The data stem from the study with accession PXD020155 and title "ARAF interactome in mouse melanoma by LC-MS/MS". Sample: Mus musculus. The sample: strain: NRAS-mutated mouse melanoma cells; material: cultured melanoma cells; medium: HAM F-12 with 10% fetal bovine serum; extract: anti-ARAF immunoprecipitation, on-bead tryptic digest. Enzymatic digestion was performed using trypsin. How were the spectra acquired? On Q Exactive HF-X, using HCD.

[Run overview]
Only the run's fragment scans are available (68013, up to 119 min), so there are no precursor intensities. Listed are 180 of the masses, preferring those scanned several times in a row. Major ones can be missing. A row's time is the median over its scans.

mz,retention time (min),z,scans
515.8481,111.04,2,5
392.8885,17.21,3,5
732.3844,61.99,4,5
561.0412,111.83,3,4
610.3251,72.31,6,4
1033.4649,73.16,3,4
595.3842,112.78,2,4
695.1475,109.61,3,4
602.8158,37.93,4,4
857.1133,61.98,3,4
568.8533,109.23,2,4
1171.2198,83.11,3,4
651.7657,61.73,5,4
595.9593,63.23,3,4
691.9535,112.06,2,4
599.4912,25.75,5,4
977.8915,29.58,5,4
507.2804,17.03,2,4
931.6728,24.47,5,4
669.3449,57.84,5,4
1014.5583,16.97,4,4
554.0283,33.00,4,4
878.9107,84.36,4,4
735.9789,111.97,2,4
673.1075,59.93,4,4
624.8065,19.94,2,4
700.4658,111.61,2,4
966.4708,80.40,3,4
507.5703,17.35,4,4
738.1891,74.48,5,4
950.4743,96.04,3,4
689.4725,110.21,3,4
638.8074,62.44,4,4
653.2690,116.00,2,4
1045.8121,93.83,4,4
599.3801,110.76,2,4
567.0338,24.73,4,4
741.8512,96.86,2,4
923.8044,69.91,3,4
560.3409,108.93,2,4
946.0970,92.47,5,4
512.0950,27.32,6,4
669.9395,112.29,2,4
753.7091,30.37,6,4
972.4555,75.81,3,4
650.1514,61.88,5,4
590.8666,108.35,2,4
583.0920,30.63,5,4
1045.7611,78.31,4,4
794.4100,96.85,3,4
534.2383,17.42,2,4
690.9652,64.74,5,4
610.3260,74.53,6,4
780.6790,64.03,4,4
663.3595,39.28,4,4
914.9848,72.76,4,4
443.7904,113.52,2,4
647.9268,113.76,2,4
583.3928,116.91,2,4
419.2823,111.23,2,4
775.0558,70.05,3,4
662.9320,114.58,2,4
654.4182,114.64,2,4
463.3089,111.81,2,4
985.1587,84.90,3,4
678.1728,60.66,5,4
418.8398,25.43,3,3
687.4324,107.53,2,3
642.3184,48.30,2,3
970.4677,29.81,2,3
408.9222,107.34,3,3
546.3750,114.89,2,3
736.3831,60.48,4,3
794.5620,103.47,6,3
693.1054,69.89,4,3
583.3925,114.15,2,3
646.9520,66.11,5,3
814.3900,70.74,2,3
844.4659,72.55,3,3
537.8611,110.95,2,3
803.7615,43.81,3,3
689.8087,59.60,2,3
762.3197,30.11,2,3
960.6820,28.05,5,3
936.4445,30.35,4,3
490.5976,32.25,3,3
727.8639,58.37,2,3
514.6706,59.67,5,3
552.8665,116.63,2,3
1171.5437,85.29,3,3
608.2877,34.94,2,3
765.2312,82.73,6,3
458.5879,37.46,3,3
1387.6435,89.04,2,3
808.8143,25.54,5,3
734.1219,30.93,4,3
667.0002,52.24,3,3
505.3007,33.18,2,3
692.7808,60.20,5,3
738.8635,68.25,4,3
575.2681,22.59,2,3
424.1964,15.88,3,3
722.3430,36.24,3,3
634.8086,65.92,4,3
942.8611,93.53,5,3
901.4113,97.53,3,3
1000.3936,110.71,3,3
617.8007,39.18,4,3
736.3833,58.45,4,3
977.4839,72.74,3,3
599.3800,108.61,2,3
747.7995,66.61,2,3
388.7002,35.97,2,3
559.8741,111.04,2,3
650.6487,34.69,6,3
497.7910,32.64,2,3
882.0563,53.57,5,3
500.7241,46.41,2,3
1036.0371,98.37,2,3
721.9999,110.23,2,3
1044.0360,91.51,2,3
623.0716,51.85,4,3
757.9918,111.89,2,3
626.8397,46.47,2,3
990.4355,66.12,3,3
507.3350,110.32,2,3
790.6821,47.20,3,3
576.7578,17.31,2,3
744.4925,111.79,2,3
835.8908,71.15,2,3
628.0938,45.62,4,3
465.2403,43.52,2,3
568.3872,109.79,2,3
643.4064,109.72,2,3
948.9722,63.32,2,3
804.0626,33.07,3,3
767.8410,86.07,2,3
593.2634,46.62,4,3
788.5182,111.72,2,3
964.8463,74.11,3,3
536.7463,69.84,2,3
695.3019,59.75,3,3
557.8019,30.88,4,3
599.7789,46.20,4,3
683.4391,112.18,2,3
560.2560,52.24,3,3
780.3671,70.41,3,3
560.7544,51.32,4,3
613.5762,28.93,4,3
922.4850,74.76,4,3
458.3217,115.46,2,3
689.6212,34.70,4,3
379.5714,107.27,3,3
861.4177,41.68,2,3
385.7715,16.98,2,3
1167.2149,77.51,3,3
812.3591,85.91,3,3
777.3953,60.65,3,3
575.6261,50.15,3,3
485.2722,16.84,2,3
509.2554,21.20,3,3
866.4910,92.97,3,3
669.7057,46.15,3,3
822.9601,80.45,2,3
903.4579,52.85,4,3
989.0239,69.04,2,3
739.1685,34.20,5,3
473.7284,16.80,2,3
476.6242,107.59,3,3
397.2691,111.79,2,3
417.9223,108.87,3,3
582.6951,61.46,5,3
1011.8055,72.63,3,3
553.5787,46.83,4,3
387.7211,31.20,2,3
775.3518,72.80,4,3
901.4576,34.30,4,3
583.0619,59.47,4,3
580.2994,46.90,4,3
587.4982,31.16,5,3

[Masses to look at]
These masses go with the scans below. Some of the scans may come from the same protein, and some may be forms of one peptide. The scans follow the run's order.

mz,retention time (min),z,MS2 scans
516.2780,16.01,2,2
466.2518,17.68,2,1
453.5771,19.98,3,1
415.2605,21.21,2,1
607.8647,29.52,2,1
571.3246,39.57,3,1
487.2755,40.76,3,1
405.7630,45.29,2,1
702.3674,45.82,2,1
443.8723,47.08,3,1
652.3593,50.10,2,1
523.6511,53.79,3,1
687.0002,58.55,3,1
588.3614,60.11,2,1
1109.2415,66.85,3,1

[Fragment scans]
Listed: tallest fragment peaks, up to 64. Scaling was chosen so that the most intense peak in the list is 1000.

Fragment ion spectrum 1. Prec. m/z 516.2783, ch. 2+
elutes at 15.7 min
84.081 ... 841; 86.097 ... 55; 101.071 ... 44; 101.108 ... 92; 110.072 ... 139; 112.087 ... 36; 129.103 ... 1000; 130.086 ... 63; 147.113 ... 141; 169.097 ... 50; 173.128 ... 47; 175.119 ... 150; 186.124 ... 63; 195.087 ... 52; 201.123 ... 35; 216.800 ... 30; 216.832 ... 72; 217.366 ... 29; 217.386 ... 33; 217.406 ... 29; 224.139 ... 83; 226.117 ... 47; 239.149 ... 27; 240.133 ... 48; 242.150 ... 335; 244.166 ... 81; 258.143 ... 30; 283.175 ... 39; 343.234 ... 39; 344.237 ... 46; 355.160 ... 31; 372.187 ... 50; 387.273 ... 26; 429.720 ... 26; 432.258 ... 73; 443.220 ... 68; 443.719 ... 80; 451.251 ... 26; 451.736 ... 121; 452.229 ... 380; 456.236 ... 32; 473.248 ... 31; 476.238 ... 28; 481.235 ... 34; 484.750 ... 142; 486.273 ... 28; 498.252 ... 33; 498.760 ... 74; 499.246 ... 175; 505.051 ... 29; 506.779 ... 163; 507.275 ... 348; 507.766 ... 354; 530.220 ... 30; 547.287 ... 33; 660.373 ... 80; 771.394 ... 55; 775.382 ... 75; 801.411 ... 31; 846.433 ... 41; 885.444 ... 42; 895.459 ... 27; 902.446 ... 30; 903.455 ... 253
Potential peptides:
1. KGADLDREK, probability 99%
Protein: Arf-GAP with GTPase, ANK repeat and PH domain-containing protein 3 (Agap3, Q8VHH5)
Fragment assignments:
  84.081 imm. K-NH3
  86.097 imm. L/I
  101.108 a1+
  112.087 imm. R-NH3
  129.103 y1-H2O+
  130.086 y1-NH3+
  147.113 y1+
  169.097 b2-NH3+
  186.124 b2+
  239.149 b3-H2O+
  240.133 b3-NH3+
  258.143 y2-H2O+
  355.160 b4-NH3+
  372.187 b4+
  432.258 y3+
  443.220 b8++
  443.719 y8-NH3++
  452.229 y8++
  507.275 precursor-H2O++
  507.766 precursor-NH3++
  547.287 y4+
  660.373 y5+
  846.433 y7+
  885.444 b8+
  903.455 y8+

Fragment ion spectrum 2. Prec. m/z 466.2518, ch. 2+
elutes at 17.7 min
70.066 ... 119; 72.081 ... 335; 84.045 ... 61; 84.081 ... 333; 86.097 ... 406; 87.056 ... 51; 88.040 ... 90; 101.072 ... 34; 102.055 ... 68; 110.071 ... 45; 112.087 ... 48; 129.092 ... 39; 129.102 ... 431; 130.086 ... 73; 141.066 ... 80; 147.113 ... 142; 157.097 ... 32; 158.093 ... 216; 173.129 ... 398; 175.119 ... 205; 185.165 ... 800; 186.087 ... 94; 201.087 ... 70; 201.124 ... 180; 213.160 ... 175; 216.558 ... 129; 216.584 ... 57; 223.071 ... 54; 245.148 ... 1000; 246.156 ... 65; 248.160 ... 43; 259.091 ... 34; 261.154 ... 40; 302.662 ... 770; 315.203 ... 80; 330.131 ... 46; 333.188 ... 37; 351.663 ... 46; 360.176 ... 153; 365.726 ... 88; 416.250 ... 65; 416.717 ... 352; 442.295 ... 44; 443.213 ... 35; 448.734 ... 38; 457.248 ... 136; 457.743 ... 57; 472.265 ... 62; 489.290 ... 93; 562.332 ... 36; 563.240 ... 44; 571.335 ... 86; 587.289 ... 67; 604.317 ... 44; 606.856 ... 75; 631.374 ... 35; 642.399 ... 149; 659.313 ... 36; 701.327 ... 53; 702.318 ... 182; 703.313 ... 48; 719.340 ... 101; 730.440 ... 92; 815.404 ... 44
Potential peptides:
1. VIDDSRAR, probability 99%
Protein: Arf-GAP with GTPase, ANK repeat and PH domain-containing protein 3 (Agap3, Q8VHH5)
Fragment assignments:
  72.081 imm. V
  86.097 imm. L/I
  88.040 imm. D
  112.087 imm. R-NH3
  158.093 y1-NH3+
  175.119 y1+
  185.165 a2+
  213.160 b2+
  245.148 y4++
  246.156 y2+
  302.662 y5++
  351.663 y6-NH3++
  360.176 y6++
  416.717 y7++
  443.213 b4+
  457.248 precursor-H2O++
  457.743 precursor-NH3++
  472.265 y4-NH3+
  489.290 y4+
  587.289 y5-NH3+
  604.317 y5+
  701.327 y6-H2O+
  702.318 y6-NH3+
  719.340 y6+
  815.404 y7-NH3+
Looks chimeric with: TVVSKTPAK, charge 2, m/z 465.78; its peaks: y1+ 147.113, b2+ 201.124, y3+ 315.203, y4+ 416.250, y6+ 631.374, y7+ 730.440

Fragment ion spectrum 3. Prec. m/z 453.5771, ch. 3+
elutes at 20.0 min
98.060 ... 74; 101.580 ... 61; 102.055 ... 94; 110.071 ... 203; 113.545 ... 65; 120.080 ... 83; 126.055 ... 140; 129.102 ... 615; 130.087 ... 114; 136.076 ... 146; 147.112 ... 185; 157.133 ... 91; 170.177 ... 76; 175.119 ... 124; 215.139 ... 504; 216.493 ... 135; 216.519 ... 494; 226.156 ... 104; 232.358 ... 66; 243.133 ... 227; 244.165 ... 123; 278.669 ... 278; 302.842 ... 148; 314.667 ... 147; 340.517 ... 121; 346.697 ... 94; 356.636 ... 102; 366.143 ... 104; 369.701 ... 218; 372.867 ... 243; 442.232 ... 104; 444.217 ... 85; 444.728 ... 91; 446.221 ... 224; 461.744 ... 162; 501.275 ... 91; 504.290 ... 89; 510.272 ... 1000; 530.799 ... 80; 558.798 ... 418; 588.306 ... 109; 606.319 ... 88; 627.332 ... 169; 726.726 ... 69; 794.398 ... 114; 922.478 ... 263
Potential peptides:
1. LEPPPSPHSNRK, probability 99%
Protein: Arf-GAP with GTPase, ANK repeat and PH domain-containing protein 3 (Agap3, Q8VHH5)
Fragment assignments:
  102.055 imm. E
  110.071 imm. H
  129.102 y1-H2O+
  130.087 y1-NH3+
  147.112 y1+
  215.139 a2+
  243.133 b2+
  340.517 y9+++
  369.701 y6++
  372.867 y10+++
  461.744 y8++
  501.275 y9-H2O++
  504.290 y4+
  510.272 y9++
  558.798 y10++
  922.478 y8+

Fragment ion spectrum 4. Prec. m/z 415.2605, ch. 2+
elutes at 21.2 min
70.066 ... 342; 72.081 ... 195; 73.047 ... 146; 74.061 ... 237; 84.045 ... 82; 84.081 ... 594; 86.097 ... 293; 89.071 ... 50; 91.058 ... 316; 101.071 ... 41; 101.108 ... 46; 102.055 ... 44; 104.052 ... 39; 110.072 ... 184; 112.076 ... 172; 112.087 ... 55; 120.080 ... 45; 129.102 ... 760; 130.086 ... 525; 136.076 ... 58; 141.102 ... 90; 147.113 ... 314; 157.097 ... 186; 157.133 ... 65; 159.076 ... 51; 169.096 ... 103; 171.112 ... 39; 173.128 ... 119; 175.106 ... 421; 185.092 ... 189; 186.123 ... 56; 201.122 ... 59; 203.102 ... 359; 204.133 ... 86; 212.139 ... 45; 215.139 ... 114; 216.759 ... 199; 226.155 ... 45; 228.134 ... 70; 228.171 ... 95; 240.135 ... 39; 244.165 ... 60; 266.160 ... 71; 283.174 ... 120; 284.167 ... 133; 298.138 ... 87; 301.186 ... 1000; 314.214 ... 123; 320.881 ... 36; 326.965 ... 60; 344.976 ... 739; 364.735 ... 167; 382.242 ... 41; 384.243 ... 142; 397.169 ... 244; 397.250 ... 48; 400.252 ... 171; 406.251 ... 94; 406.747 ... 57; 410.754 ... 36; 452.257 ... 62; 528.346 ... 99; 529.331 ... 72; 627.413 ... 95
Potential peptides:
1. TTVKVPGK, probability 99%
Protein: Arf-GAP with GTPase, ANK repeat and PH domain-containing protein 3 (Agap3, Q8VHH5) (or a close relative)
Fragment assignments:
  70.066 imm. P
  72.081 imm. V
  74.061 a1+
  84.081 imm. K-NH3
  101.108 imm. K
  129.102 y1-H2O+
  130.086 y1-NH3+
  147.113 y1+
  173.128 internal TV-CO
  175.106 a2+
  185.092 b2-H2O+
  186.123 y2-H2O+
  201.122 internal TV
  203.102 b2+
  204.133 y2+
  228.171 internal VK
  283.174 y3-H2O+
  301.186 y3+
  314.214 y6++
  364.735 y7++
  382.242 y4-H2O+
  400.252 y4+
  406.251 precursor-H2O++
  406.747 precursor-NH3++
  528.346 y5+
  529.331 b5+
  627.413 y6+

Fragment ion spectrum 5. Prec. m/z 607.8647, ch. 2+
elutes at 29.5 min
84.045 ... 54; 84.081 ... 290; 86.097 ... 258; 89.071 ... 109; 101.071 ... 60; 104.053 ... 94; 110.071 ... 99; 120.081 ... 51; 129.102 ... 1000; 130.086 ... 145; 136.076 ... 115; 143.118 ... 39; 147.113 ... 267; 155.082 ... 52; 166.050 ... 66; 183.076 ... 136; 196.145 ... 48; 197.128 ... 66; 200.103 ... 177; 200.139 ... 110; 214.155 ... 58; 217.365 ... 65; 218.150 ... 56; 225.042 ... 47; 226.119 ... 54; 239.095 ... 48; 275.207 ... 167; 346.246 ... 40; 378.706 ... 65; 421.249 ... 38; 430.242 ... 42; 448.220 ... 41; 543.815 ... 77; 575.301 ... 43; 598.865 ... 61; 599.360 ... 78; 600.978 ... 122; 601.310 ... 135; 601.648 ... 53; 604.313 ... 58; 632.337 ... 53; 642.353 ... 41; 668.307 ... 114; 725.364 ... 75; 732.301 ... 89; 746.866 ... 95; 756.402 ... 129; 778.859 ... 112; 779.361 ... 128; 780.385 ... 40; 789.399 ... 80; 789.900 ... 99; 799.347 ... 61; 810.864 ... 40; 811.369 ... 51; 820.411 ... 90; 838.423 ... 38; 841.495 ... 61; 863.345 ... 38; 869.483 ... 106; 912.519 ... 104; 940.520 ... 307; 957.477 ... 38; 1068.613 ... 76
Potential peptides:
1. SGRDLINLAKK, probability 99%
Protein: rRNA 2'-O-methyltransferase fibrillarin (Fbl, P35550)
Fragment assignments:
  84.081 imm. K-NH3
  86.097 imm. L/I
  129.102 y1-H2O+
  130.086 y1-NH3+
  147.113 y1+
  275.207 y2+
  346.246 y3+
  378.706 b7++
  598.865 precursor-H2O++
  642.353 b6+
  756.402 b7+
  869.483 b8+
  912.519 a9+
  940.520 b9+
  1068.613 b10+

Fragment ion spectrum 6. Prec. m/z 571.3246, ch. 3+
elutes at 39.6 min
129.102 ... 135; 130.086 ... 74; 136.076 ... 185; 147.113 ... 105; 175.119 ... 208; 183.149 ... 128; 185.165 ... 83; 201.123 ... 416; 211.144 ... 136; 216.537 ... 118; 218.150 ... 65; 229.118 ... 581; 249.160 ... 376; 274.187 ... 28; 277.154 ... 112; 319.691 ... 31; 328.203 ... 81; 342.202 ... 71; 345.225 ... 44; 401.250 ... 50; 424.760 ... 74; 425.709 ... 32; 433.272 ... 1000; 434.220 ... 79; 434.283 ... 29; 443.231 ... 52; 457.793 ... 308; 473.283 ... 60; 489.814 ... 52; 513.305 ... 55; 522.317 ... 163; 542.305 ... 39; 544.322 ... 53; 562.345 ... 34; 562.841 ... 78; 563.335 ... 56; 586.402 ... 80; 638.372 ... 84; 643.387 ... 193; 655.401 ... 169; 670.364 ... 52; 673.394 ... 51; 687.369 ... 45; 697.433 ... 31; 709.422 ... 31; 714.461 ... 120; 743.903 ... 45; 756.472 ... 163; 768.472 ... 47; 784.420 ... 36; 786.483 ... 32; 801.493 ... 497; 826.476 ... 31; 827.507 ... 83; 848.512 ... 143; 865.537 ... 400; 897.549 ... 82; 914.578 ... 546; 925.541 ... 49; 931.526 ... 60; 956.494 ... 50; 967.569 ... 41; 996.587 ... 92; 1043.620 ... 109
Potential peptides:
1. TRLGNQNTALAVQAVR, probability 90%
Protein: Arf-GAP with GTPase, ANK repeat and PH domain-containing protein 3 (Agap3, Q8VHH5)
Fragment assignments:
  175.119 y1+
  274.187 y2+
  345.225 y3+
  443.231 b8++
  473.283 y4+
  542.305 b5+
  643.387 y6+
  670.364 b6+
  756.472 y7+
  827.507 y8+
  956.494 b9+
Looks chimeric with: VELSQLRVAK, charge 2, m/z 571.85; its peaks: y1+ 147.113, y2+ 218.150, b2+ 229.118, b3+ 342.202, y5+ 586.402, y6+ 714.461, y7+ 801.493, b7+ 826.476, y8+ 914.578, b8+ 925.541, b9+ 996.587, y9+ 1043.620

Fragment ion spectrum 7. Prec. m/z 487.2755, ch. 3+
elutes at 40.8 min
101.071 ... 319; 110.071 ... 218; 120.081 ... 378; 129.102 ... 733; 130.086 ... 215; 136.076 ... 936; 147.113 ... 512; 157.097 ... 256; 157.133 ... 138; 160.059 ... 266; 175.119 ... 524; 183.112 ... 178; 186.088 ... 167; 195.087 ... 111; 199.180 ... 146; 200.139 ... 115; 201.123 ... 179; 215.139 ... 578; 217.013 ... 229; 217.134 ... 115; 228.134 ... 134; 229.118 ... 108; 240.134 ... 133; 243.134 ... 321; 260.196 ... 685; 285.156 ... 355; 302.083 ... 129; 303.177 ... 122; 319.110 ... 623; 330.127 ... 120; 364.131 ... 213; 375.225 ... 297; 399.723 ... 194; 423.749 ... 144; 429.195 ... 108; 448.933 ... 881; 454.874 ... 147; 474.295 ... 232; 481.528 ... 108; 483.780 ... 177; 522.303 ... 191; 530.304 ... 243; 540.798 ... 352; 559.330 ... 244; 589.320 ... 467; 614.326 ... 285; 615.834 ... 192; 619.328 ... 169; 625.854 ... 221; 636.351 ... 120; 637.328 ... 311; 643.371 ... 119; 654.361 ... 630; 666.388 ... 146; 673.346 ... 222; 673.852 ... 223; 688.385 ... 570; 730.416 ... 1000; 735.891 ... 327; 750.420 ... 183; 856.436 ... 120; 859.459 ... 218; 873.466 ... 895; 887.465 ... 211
Potential peptides:
1. DARGLTPLAYARR, probability 90%
Protein: Arf-GAP with GTPase, ANK repeat and PH domain-containing protein 3 (Agap3, Q8VHH5)
Fragment assignments:
  136.076 imm. Y
  175.119 y1+
  375.225 y6++
  423.749 y7++
  448.933 y12+++
  522.303 y9-NH3++
  559.330 y10++
  614.326 b6+
  619.328 y5-NH3+
  636.351 y5+
Looks chimeric with: VGQVDVDIK, charge 2, m/z 486.77; its peaks: y1+ 147.113, b2+ 157.097, y2+ 260.196, b3+ 285.156, y4+ 474.295, y5+ 589.320, y6+ 688.385, y8+ 873.466

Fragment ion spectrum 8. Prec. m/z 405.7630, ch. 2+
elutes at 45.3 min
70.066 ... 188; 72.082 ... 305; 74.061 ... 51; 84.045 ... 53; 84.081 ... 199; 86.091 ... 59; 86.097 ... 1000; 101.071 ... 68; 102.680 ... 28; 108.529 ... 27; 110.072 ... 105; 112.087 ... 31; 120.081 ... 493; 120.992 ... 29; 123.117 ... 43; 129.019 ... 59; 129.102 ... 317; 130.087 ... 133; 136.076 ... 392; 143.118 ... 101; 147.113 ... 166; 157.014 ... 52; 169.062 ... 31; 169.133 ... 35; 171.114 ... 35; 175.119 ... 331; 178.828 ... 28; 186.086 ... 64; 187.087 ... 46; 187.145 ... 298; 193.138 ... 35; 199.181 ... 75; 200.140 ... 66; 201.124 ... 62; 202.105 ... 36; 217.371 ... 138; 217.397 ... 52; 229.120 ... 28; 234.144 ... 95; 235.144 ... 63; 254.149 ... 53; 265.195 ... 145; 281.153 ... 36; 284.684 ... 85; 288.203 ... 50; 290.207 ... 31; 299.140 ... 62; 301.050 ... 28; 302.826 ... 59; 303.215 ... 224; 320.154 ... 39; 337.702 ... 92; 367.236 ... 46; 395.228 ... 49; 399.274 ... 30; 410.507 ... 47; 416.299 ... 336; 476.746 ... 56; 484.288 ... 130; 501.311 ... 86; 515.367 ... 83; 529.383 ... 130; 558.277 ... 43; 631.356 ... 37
Potential peptides:
1. [Gln->pyro-Glu]-QGILLKR, probability 70%
Protein: Arf-GAP with GTPase, ANK repeat and PH domain-containing protein 3 (Agap3, Q8VHH5), if the peptide is right
Fragment assignments:
  84.045 a1+
  84.081 imm. K-NH3
  86.097 imm. L/I
  101.071 imm. Q
  112.087 imm. R-NH3
  169.062 b2+
  175.119 y1+
  254.149 a3+
  265.195 y4++
  303.215 y2+
  367.236 a4+
  395.228 b4+
  399.274 y3-NH3+
  416.299 y3+
  529.383 y4+

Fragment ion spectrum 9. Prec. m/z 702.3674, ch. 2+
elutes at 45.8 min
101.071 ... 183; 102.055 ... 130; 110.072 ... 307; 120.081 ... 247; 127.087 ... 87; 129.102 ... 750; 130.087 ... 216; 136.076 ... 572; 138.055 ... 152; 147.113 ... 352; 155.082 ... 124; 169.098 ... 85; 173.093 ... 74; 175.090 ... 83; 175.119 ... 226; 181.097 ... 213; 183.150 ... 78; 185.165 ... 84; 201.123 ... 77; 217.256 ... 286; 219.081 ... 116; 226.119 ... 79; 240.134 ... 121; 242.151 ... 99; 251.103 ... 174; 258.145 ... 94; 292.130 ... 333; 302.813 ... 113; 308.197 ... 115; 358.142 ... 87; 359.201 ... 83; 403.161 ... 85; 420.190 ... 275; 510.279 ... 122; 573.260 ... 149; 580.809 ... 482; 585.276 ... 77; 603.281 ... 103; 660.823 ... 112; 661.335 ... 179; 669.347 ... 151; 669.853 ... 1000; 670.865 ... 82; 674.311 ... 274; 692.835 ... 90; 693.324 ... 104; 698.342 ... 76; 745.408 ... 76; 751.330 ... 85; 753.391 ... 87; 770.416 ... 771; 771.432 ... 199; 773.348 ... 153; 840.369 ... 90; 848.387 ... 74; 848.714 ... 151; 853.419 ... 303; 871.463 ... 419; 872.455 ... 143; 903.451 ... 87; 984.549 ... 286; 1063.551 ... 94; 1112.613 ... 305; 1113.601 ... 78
Potential peptides:
1. YQQITPSINPSR, probability 99%
Protein: Mitogen-activated protein kinase kinase kinase 20 (Map3k20, Q9ESL4)
Fragment assignments:
  101.071 imm. Q
  136.076 imm. Y
  175.119 y1+
  292.130 b2+
  359.201 y3+
  403.161 b3-NH3+
  420.190 b3+
  753.391 y7-NH3+
  770.416 y7+
  871.463 y8+
  984.549 y9+
  1112.613 y10+

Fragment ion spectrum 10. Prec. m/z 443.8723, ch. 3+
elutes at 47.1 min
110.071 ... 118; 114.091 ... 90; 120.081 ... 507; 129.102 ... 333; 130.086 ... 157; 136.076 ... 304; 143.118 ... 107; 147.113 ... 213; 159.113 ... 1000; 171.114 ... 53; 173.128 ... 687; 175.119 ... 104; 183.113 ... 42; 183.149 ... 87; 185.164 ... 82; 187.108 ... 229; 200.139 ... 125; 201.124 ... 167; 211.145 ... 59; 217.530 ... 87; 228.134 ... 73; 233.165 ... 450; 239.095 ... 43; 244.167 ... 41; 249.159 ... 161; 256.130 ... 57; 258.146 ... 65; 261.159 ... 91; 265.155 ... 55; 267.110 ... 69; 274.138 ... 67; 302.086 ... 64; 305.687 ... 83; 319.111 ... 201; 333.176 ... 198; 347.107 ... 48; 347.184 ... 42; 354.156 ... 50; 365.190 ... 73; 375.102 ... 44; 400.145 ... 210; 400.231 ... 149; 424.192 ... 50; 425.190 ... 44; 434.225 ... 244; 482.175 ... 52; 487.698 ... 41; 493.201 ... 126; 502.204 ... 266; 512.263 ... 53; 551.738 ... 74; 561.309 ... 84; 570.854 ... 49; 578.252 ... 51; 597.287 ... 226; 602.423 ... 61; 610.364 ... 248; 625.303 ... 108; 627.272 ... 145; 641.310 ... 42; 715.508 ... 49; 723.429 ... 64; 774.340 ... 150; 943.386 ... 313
Potential peptides:
1. NLVPGESVYGEK, carrying a calcium ion in place of two protons (+37.947 Da) at an undetermined site, probability 40%
Protein: rRNA 2'-O-methyltransferase fibrillarin (Fbl, P35550), if the peptide is right
Fragment assignments:
  129.102 y1-H2O+
  130.086 y1-NH3+
  136.076 imm. Y
  147.113 y1+
  200.139 a2+
  228.134 b2+
  258.146 y2-H2O+
  333.176 y3+
  493.201 y9-H2O++
  502.204 y9++
  551.738 y10++

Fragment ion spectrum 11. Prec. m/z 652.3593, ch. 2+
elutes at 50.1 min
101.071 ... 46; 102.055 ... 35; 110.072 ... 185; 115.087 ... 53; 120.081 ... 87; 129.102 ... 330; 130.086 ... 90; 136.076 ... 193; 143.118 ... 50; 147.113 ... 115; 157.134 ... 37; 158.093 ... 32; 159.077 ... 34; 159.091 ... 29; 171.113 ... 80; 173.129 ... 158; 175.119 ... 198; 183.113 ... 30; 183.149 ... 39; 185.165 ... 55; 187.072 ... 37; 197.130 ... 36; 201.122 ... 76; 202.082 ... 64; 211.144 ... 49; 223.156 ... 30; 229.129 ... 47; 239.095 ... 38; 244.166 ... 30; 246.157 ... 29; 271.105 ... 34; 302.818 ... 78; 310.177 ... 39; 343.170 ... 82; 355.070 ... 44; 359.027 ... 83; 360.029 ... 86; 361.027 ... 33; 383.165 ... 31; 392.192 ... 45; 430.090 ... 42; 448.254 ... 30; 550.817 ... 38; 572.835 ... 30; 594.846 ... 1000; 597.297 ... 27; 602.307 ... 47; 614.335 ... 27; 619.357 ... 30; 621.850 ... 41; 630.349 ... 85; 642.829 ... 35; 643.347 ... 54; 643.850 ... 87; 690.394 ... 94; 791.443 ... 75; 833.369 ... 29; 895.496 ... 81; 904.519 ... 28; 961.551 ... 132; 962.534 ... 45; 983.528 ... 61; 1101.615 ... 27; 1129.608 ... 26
Potential peptides:
1. DARGLTPLAYAR, probability 99%
Protein: Arf-GAP with GTPase, ANK repeat and PH domain-containing protein 3 (Agap3, Q8VHH5)
Fragment assignments:
  136.076 imm. Y
  143.118 internal GL-CO
  158.093 y1-NH3+
  159.077 a2+
  171.113 internal GL
  175.119 y1+
  183.149 internal PL-CO
  187.072 b2+
  211.144 internal PL
  229.129 y2-NH3+
  246.157 y2+
  343.170 b3+
  383.165 b4-NH3+
  392.192 y3-NH3+
  448.254 b9++
  550.817 y10-NH3++
  594.846 y11++
  597.297 b6-NH3+
  614.335 b6+
  643.347 precursor-H2O++
  643.850 precursor-NH3++
  690.394 y6+
  791.443 y7+
  895.496 b9+
  904.519 y8+
  961.551 y9+
  1129.608 b11+

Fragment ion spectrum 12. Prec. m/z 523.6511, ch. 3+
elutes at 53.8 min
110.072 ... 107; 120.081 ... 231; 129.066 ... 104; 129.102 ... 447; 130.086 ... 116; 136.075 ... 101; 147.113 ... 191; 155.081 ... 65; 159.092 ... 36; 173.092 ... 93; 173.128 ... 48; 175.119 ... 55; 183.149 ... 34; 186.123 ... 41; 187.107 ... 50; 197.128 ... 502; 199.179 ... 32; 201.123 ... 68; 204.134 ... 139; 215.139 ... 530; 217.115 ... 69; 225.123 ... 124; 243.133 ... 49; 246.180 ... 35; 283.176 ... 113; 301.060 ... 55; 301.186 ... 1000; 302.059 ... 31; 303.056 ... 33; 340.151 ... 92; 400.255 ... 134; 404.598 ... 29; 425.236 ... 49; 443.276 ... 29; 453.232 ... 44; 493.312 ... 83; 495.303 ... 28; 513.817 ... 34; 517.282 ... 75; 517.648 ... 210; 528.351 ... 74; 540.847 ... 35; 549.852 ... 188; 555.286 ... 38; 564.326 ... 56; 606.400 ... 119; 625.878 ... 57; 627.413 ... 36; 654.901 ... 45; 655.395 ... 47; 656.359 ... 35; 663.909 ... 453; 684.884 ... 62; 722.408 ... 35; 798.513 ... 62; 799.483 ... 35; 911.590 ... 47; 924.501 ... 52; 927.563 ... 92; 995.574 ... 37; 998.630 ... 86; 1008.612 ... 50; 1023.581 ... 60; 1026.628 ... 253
Against scan 4, the neutral mass is about 739.43 Da heavier. Shared peaks include that scan's y1+, y2+, y3+, y4+, y5+ and y6+.
Potential peptides:
1. EIDLLRTTVKVPGK, probability 99%
Protein: Arf-GAP with GTPase, ANK repeat and PH domain-containing protein 3 (Agap3, Q8VHH5) (or a close relative)
Fragment assignments:
  129.102 y1-H2O+
  130.086 y1-NH3+
  147.113 y1+
  155.081 internal PG
  173.128 internal TV-CO
  186.123 y2-H2O+
  187.107 y2-NH3+
  197.128 internal VP
  201.123 internal TV
  204.134 y2+
  215.139 a2+
  225.123 b2-H2O+
  243.133 b2+
  283.176 y3-H2O+
  301.186 y3+
  340.151 b3-H2O+
  400.255 y4+
  404.598 y11+++
  453.232 b4-H2O+
  493.312 y9++
  517.648 precursor-H2O+++
  528.351 y5+
  540.847 y10-H2O++
  549.852 y10++
  606.400 y11++
  625.878 b11-H2O++
  627.413 y6+
  654.901 y12-H2O++
  655.395 y12-NH3++
  663.909 y12++
  1023.581 b9-H2O+

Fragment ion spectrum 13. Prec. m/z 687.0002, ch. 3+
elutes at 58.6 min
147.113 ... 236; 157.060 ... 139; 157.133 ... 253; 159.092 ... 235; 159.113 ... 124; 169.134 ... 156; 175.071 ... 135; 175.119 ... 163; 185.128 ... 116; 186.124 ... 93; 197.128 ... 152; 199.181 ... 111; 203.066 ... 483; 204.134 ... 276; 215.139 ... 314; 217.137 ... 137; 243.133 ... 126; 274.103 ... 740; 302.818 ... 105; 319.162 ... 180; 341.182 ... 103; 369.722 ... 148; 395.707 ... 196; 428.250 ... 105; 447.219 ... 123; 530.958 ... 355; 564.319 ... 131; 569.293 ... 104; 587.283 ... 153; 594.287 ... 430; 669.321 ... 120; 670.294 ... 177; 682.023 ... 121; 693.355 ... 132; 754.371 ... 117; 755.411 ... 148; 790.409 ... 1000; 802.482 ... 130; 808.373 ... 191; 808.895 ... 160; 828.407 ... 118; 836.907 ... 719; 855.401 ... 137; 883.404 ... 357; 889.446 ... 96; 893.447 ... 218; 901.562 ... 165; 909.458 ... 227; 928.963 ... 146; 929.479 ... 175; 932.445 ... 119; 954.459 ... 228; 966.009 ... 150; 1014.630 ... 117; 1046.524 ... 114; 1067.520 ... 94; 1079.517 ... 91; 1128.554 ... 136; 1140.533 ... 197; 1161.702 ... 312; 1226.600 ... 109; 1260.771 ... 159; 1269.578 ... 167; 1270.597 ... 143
Potential peptides:
1. SDAIGPREQWEPVFQDGK, probability 99%
Protein: Protein FRG1 (Frg1, P97376)
Fragment assignments:
  147.113 y1+
  157.133 internal AI-CO
  159.092 imm. W
  169.134 internal PV-CO
  175.071 a2+
  185.128 internal AI
  186.124 y2-H2O+
  197.128 internal PV
  203.066 b2+
  204.134 y2+
  274.103 b3+
  319.162 y3+
  395.707 y7++
  447.219 y4+
  587.283 internal PVFQD
  594.287 y5+
  693.355 y6+
  790.409 y7+
  836.907 y14++
  893.447 y15++
  928.963 y16++
  954.459 b9+
  1140.533 b10+
  1269.578 b11+

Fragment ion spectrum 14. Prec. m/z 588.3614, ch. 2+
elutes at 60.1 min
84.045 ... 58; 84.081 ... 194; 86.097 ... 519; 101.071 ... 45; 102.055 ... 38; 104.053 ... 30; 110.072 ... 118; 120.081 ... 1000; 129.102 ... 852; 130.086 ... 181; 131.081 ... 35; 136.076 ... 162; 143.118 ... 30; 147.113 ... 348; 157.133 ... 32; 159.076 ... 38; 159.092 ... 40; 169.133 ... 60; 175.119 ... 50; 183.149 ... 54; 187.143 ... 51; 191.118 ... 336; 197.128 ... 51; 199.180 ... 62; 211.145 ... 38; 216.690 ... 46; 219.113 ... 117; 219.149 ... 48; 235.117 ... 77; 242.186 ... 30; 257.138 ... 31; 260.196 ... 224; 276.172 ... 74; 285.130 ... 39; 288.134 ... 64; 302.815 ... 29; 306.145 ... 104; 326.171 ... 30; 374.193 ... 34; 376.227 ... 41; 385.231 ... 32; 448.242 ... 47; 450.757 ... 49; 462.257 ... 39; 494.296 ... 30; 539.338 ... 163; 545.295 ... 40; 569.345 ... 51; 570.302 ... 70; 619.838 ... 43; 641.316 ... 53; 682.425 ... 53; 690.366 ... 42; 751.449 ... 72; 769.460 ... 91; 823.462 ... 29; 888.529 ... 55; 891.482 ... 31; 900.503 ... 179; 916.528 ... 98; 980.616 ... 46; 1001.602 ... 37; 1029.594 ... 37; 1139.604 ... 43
Potential peptides:
1. RTTPLLSFLK, probability 99%
Protein: UPF3 regulator of nonsense transcripts homolog B (yeast) (Upf3b, Q3ULL6)
Fragment assignments:
  84.081 imm. K-NH3
  86.097 imm. L/I
  120.081 imm. F
  129.102 y1-H2O+
  130.086 y1-NH3+
  147.113 y1+
  183.149 internal PL-CO
  211.145 internal PL
  242.186 y2-H2O+
  260.196 y2+
  276.172 b5-H2O++
  376.227 b7-H2O++
  385.231 b7++
  494.296 y4+
  569.345 b5+
  682.425 b6+
  751.449 b7-H2O+
  769.460 b7+
  888.529 a8+
  916.528 b8+
  1001.602 y9-H2O+
  1029.594 b9+

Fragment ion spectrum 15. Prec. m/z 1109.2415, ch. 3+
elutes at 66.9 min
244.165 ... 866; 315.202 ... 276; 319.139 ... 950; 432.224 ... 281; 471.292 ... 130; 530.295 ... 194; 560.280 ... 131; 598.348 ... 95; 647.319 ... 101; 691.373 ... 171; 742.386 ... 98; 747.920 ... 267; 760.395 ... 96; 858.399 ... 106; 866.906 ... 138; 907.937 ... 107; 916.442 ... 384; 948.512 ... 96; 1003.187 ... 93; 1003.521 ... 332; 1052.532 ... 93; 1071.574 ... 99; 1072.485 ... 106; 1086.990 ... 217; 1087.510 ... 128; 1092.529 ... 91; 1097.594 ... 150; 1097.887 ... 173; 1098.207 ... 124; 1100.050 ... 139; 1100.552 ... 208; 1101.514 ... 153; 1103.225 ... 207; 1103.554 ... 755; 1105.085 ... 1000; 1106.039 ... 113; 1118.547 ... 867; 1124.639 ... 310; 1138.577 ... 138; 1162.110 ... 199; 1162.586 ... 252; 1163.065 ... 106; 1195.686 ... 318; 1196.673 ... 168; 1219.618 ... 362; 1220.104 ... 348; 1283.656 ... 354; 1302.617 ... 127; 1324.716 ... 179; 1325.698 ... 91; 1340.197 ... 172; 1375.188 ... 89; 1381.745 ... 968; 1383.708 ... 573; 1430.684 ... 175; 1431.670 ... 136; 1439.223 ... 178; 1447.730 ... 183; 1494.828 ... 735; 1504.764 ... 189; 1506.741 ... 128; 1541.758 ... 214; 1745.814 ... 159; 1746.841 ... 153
Potential peptides:
1. NGFIQSLKDDPSQSANVLGEAQKLNDLQAPK, probability 40%
Fragment assignments:
  244.165 y2+
  315.202 y3+
  319.139 b3+
  432.224 b4+
  560.280 b5+
  647.319 b6+
  742.386 b7-H2O+
  760.395 b7+
  948.512 y18++
  1003.187 y28+++
  1003.521 b9+
  1101.514 b10-NH3+
  1103.225 precursor-H2O+++
  1103.554 precursor-NH3+++
  1118.547 b10+
  1162.110 y22++
  1219.618 y23++
  1283.656 y24++
  1302.617 b12+
  1340.197 y25++
  1375.188 y26-NH3++
  1383.708 y26++
  1430.684 b13+
  1439.223 y27-NH3++
  1447.730 y27++
  1541.758 b29++

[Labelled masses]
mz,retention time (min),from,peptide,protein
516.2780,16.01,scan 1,KGADLDREK,Agap3
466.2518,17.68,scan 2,VIDDSRAR,Agap3
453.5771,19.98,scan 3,LEPPPSPHSNRK,Agap3
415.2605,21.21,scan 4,TTVKVPGK,Agap3 (or a close relative)
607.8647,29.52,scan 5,SGRDLINLAKK,Fbl
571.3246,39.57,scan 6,TRLGNQNTALAVQAVR,Agap3
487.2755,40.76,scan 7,DARGLTPLAYARR,Agap3
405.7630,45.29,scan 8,[Gln->pyro-Glu]-QGILLKR (uncertain),"Agap3, if the peptide is right"
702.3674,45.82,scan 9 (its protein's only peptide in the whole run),YQQITPSINPSR,Map3k20 (rests on one peptide)
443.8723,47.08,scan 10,NLVPGESVYGEK with a calcium ion in place of two protons (+37.947 Da) (unlocalised) (only a guess),"Fbl, if the peptide is right"
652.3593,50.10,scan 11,DARGLTPLAYAR,Agap3
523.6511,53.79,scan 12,EIDLLRTTVKVPGK,Agap3 (or a close relative)
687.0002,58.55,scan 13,SDAIGPREQWEPVFQDGK,Frg1
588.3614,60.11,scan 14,RTTPLLSFLK,Upf3b
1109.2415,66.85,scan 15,NGFIQSLKDDPSQSANVLGEAQKLNDLQAPK (only a guess),-

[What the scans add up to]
- Scans 1, 2, 3, 4, 6, 7, 11 and 12: 8 peptides of Arf-GAP with GTPase, ANK repeat and PH domain-containing protein 3 (Agap3, Q8VHH5). These scans cover residues 244-251, 378-386, 451-464, 568-579, 653-668 and 851-863 of its 910 residues. 2 of the peptides could also come from a close relative. Scan 8 may belong here too.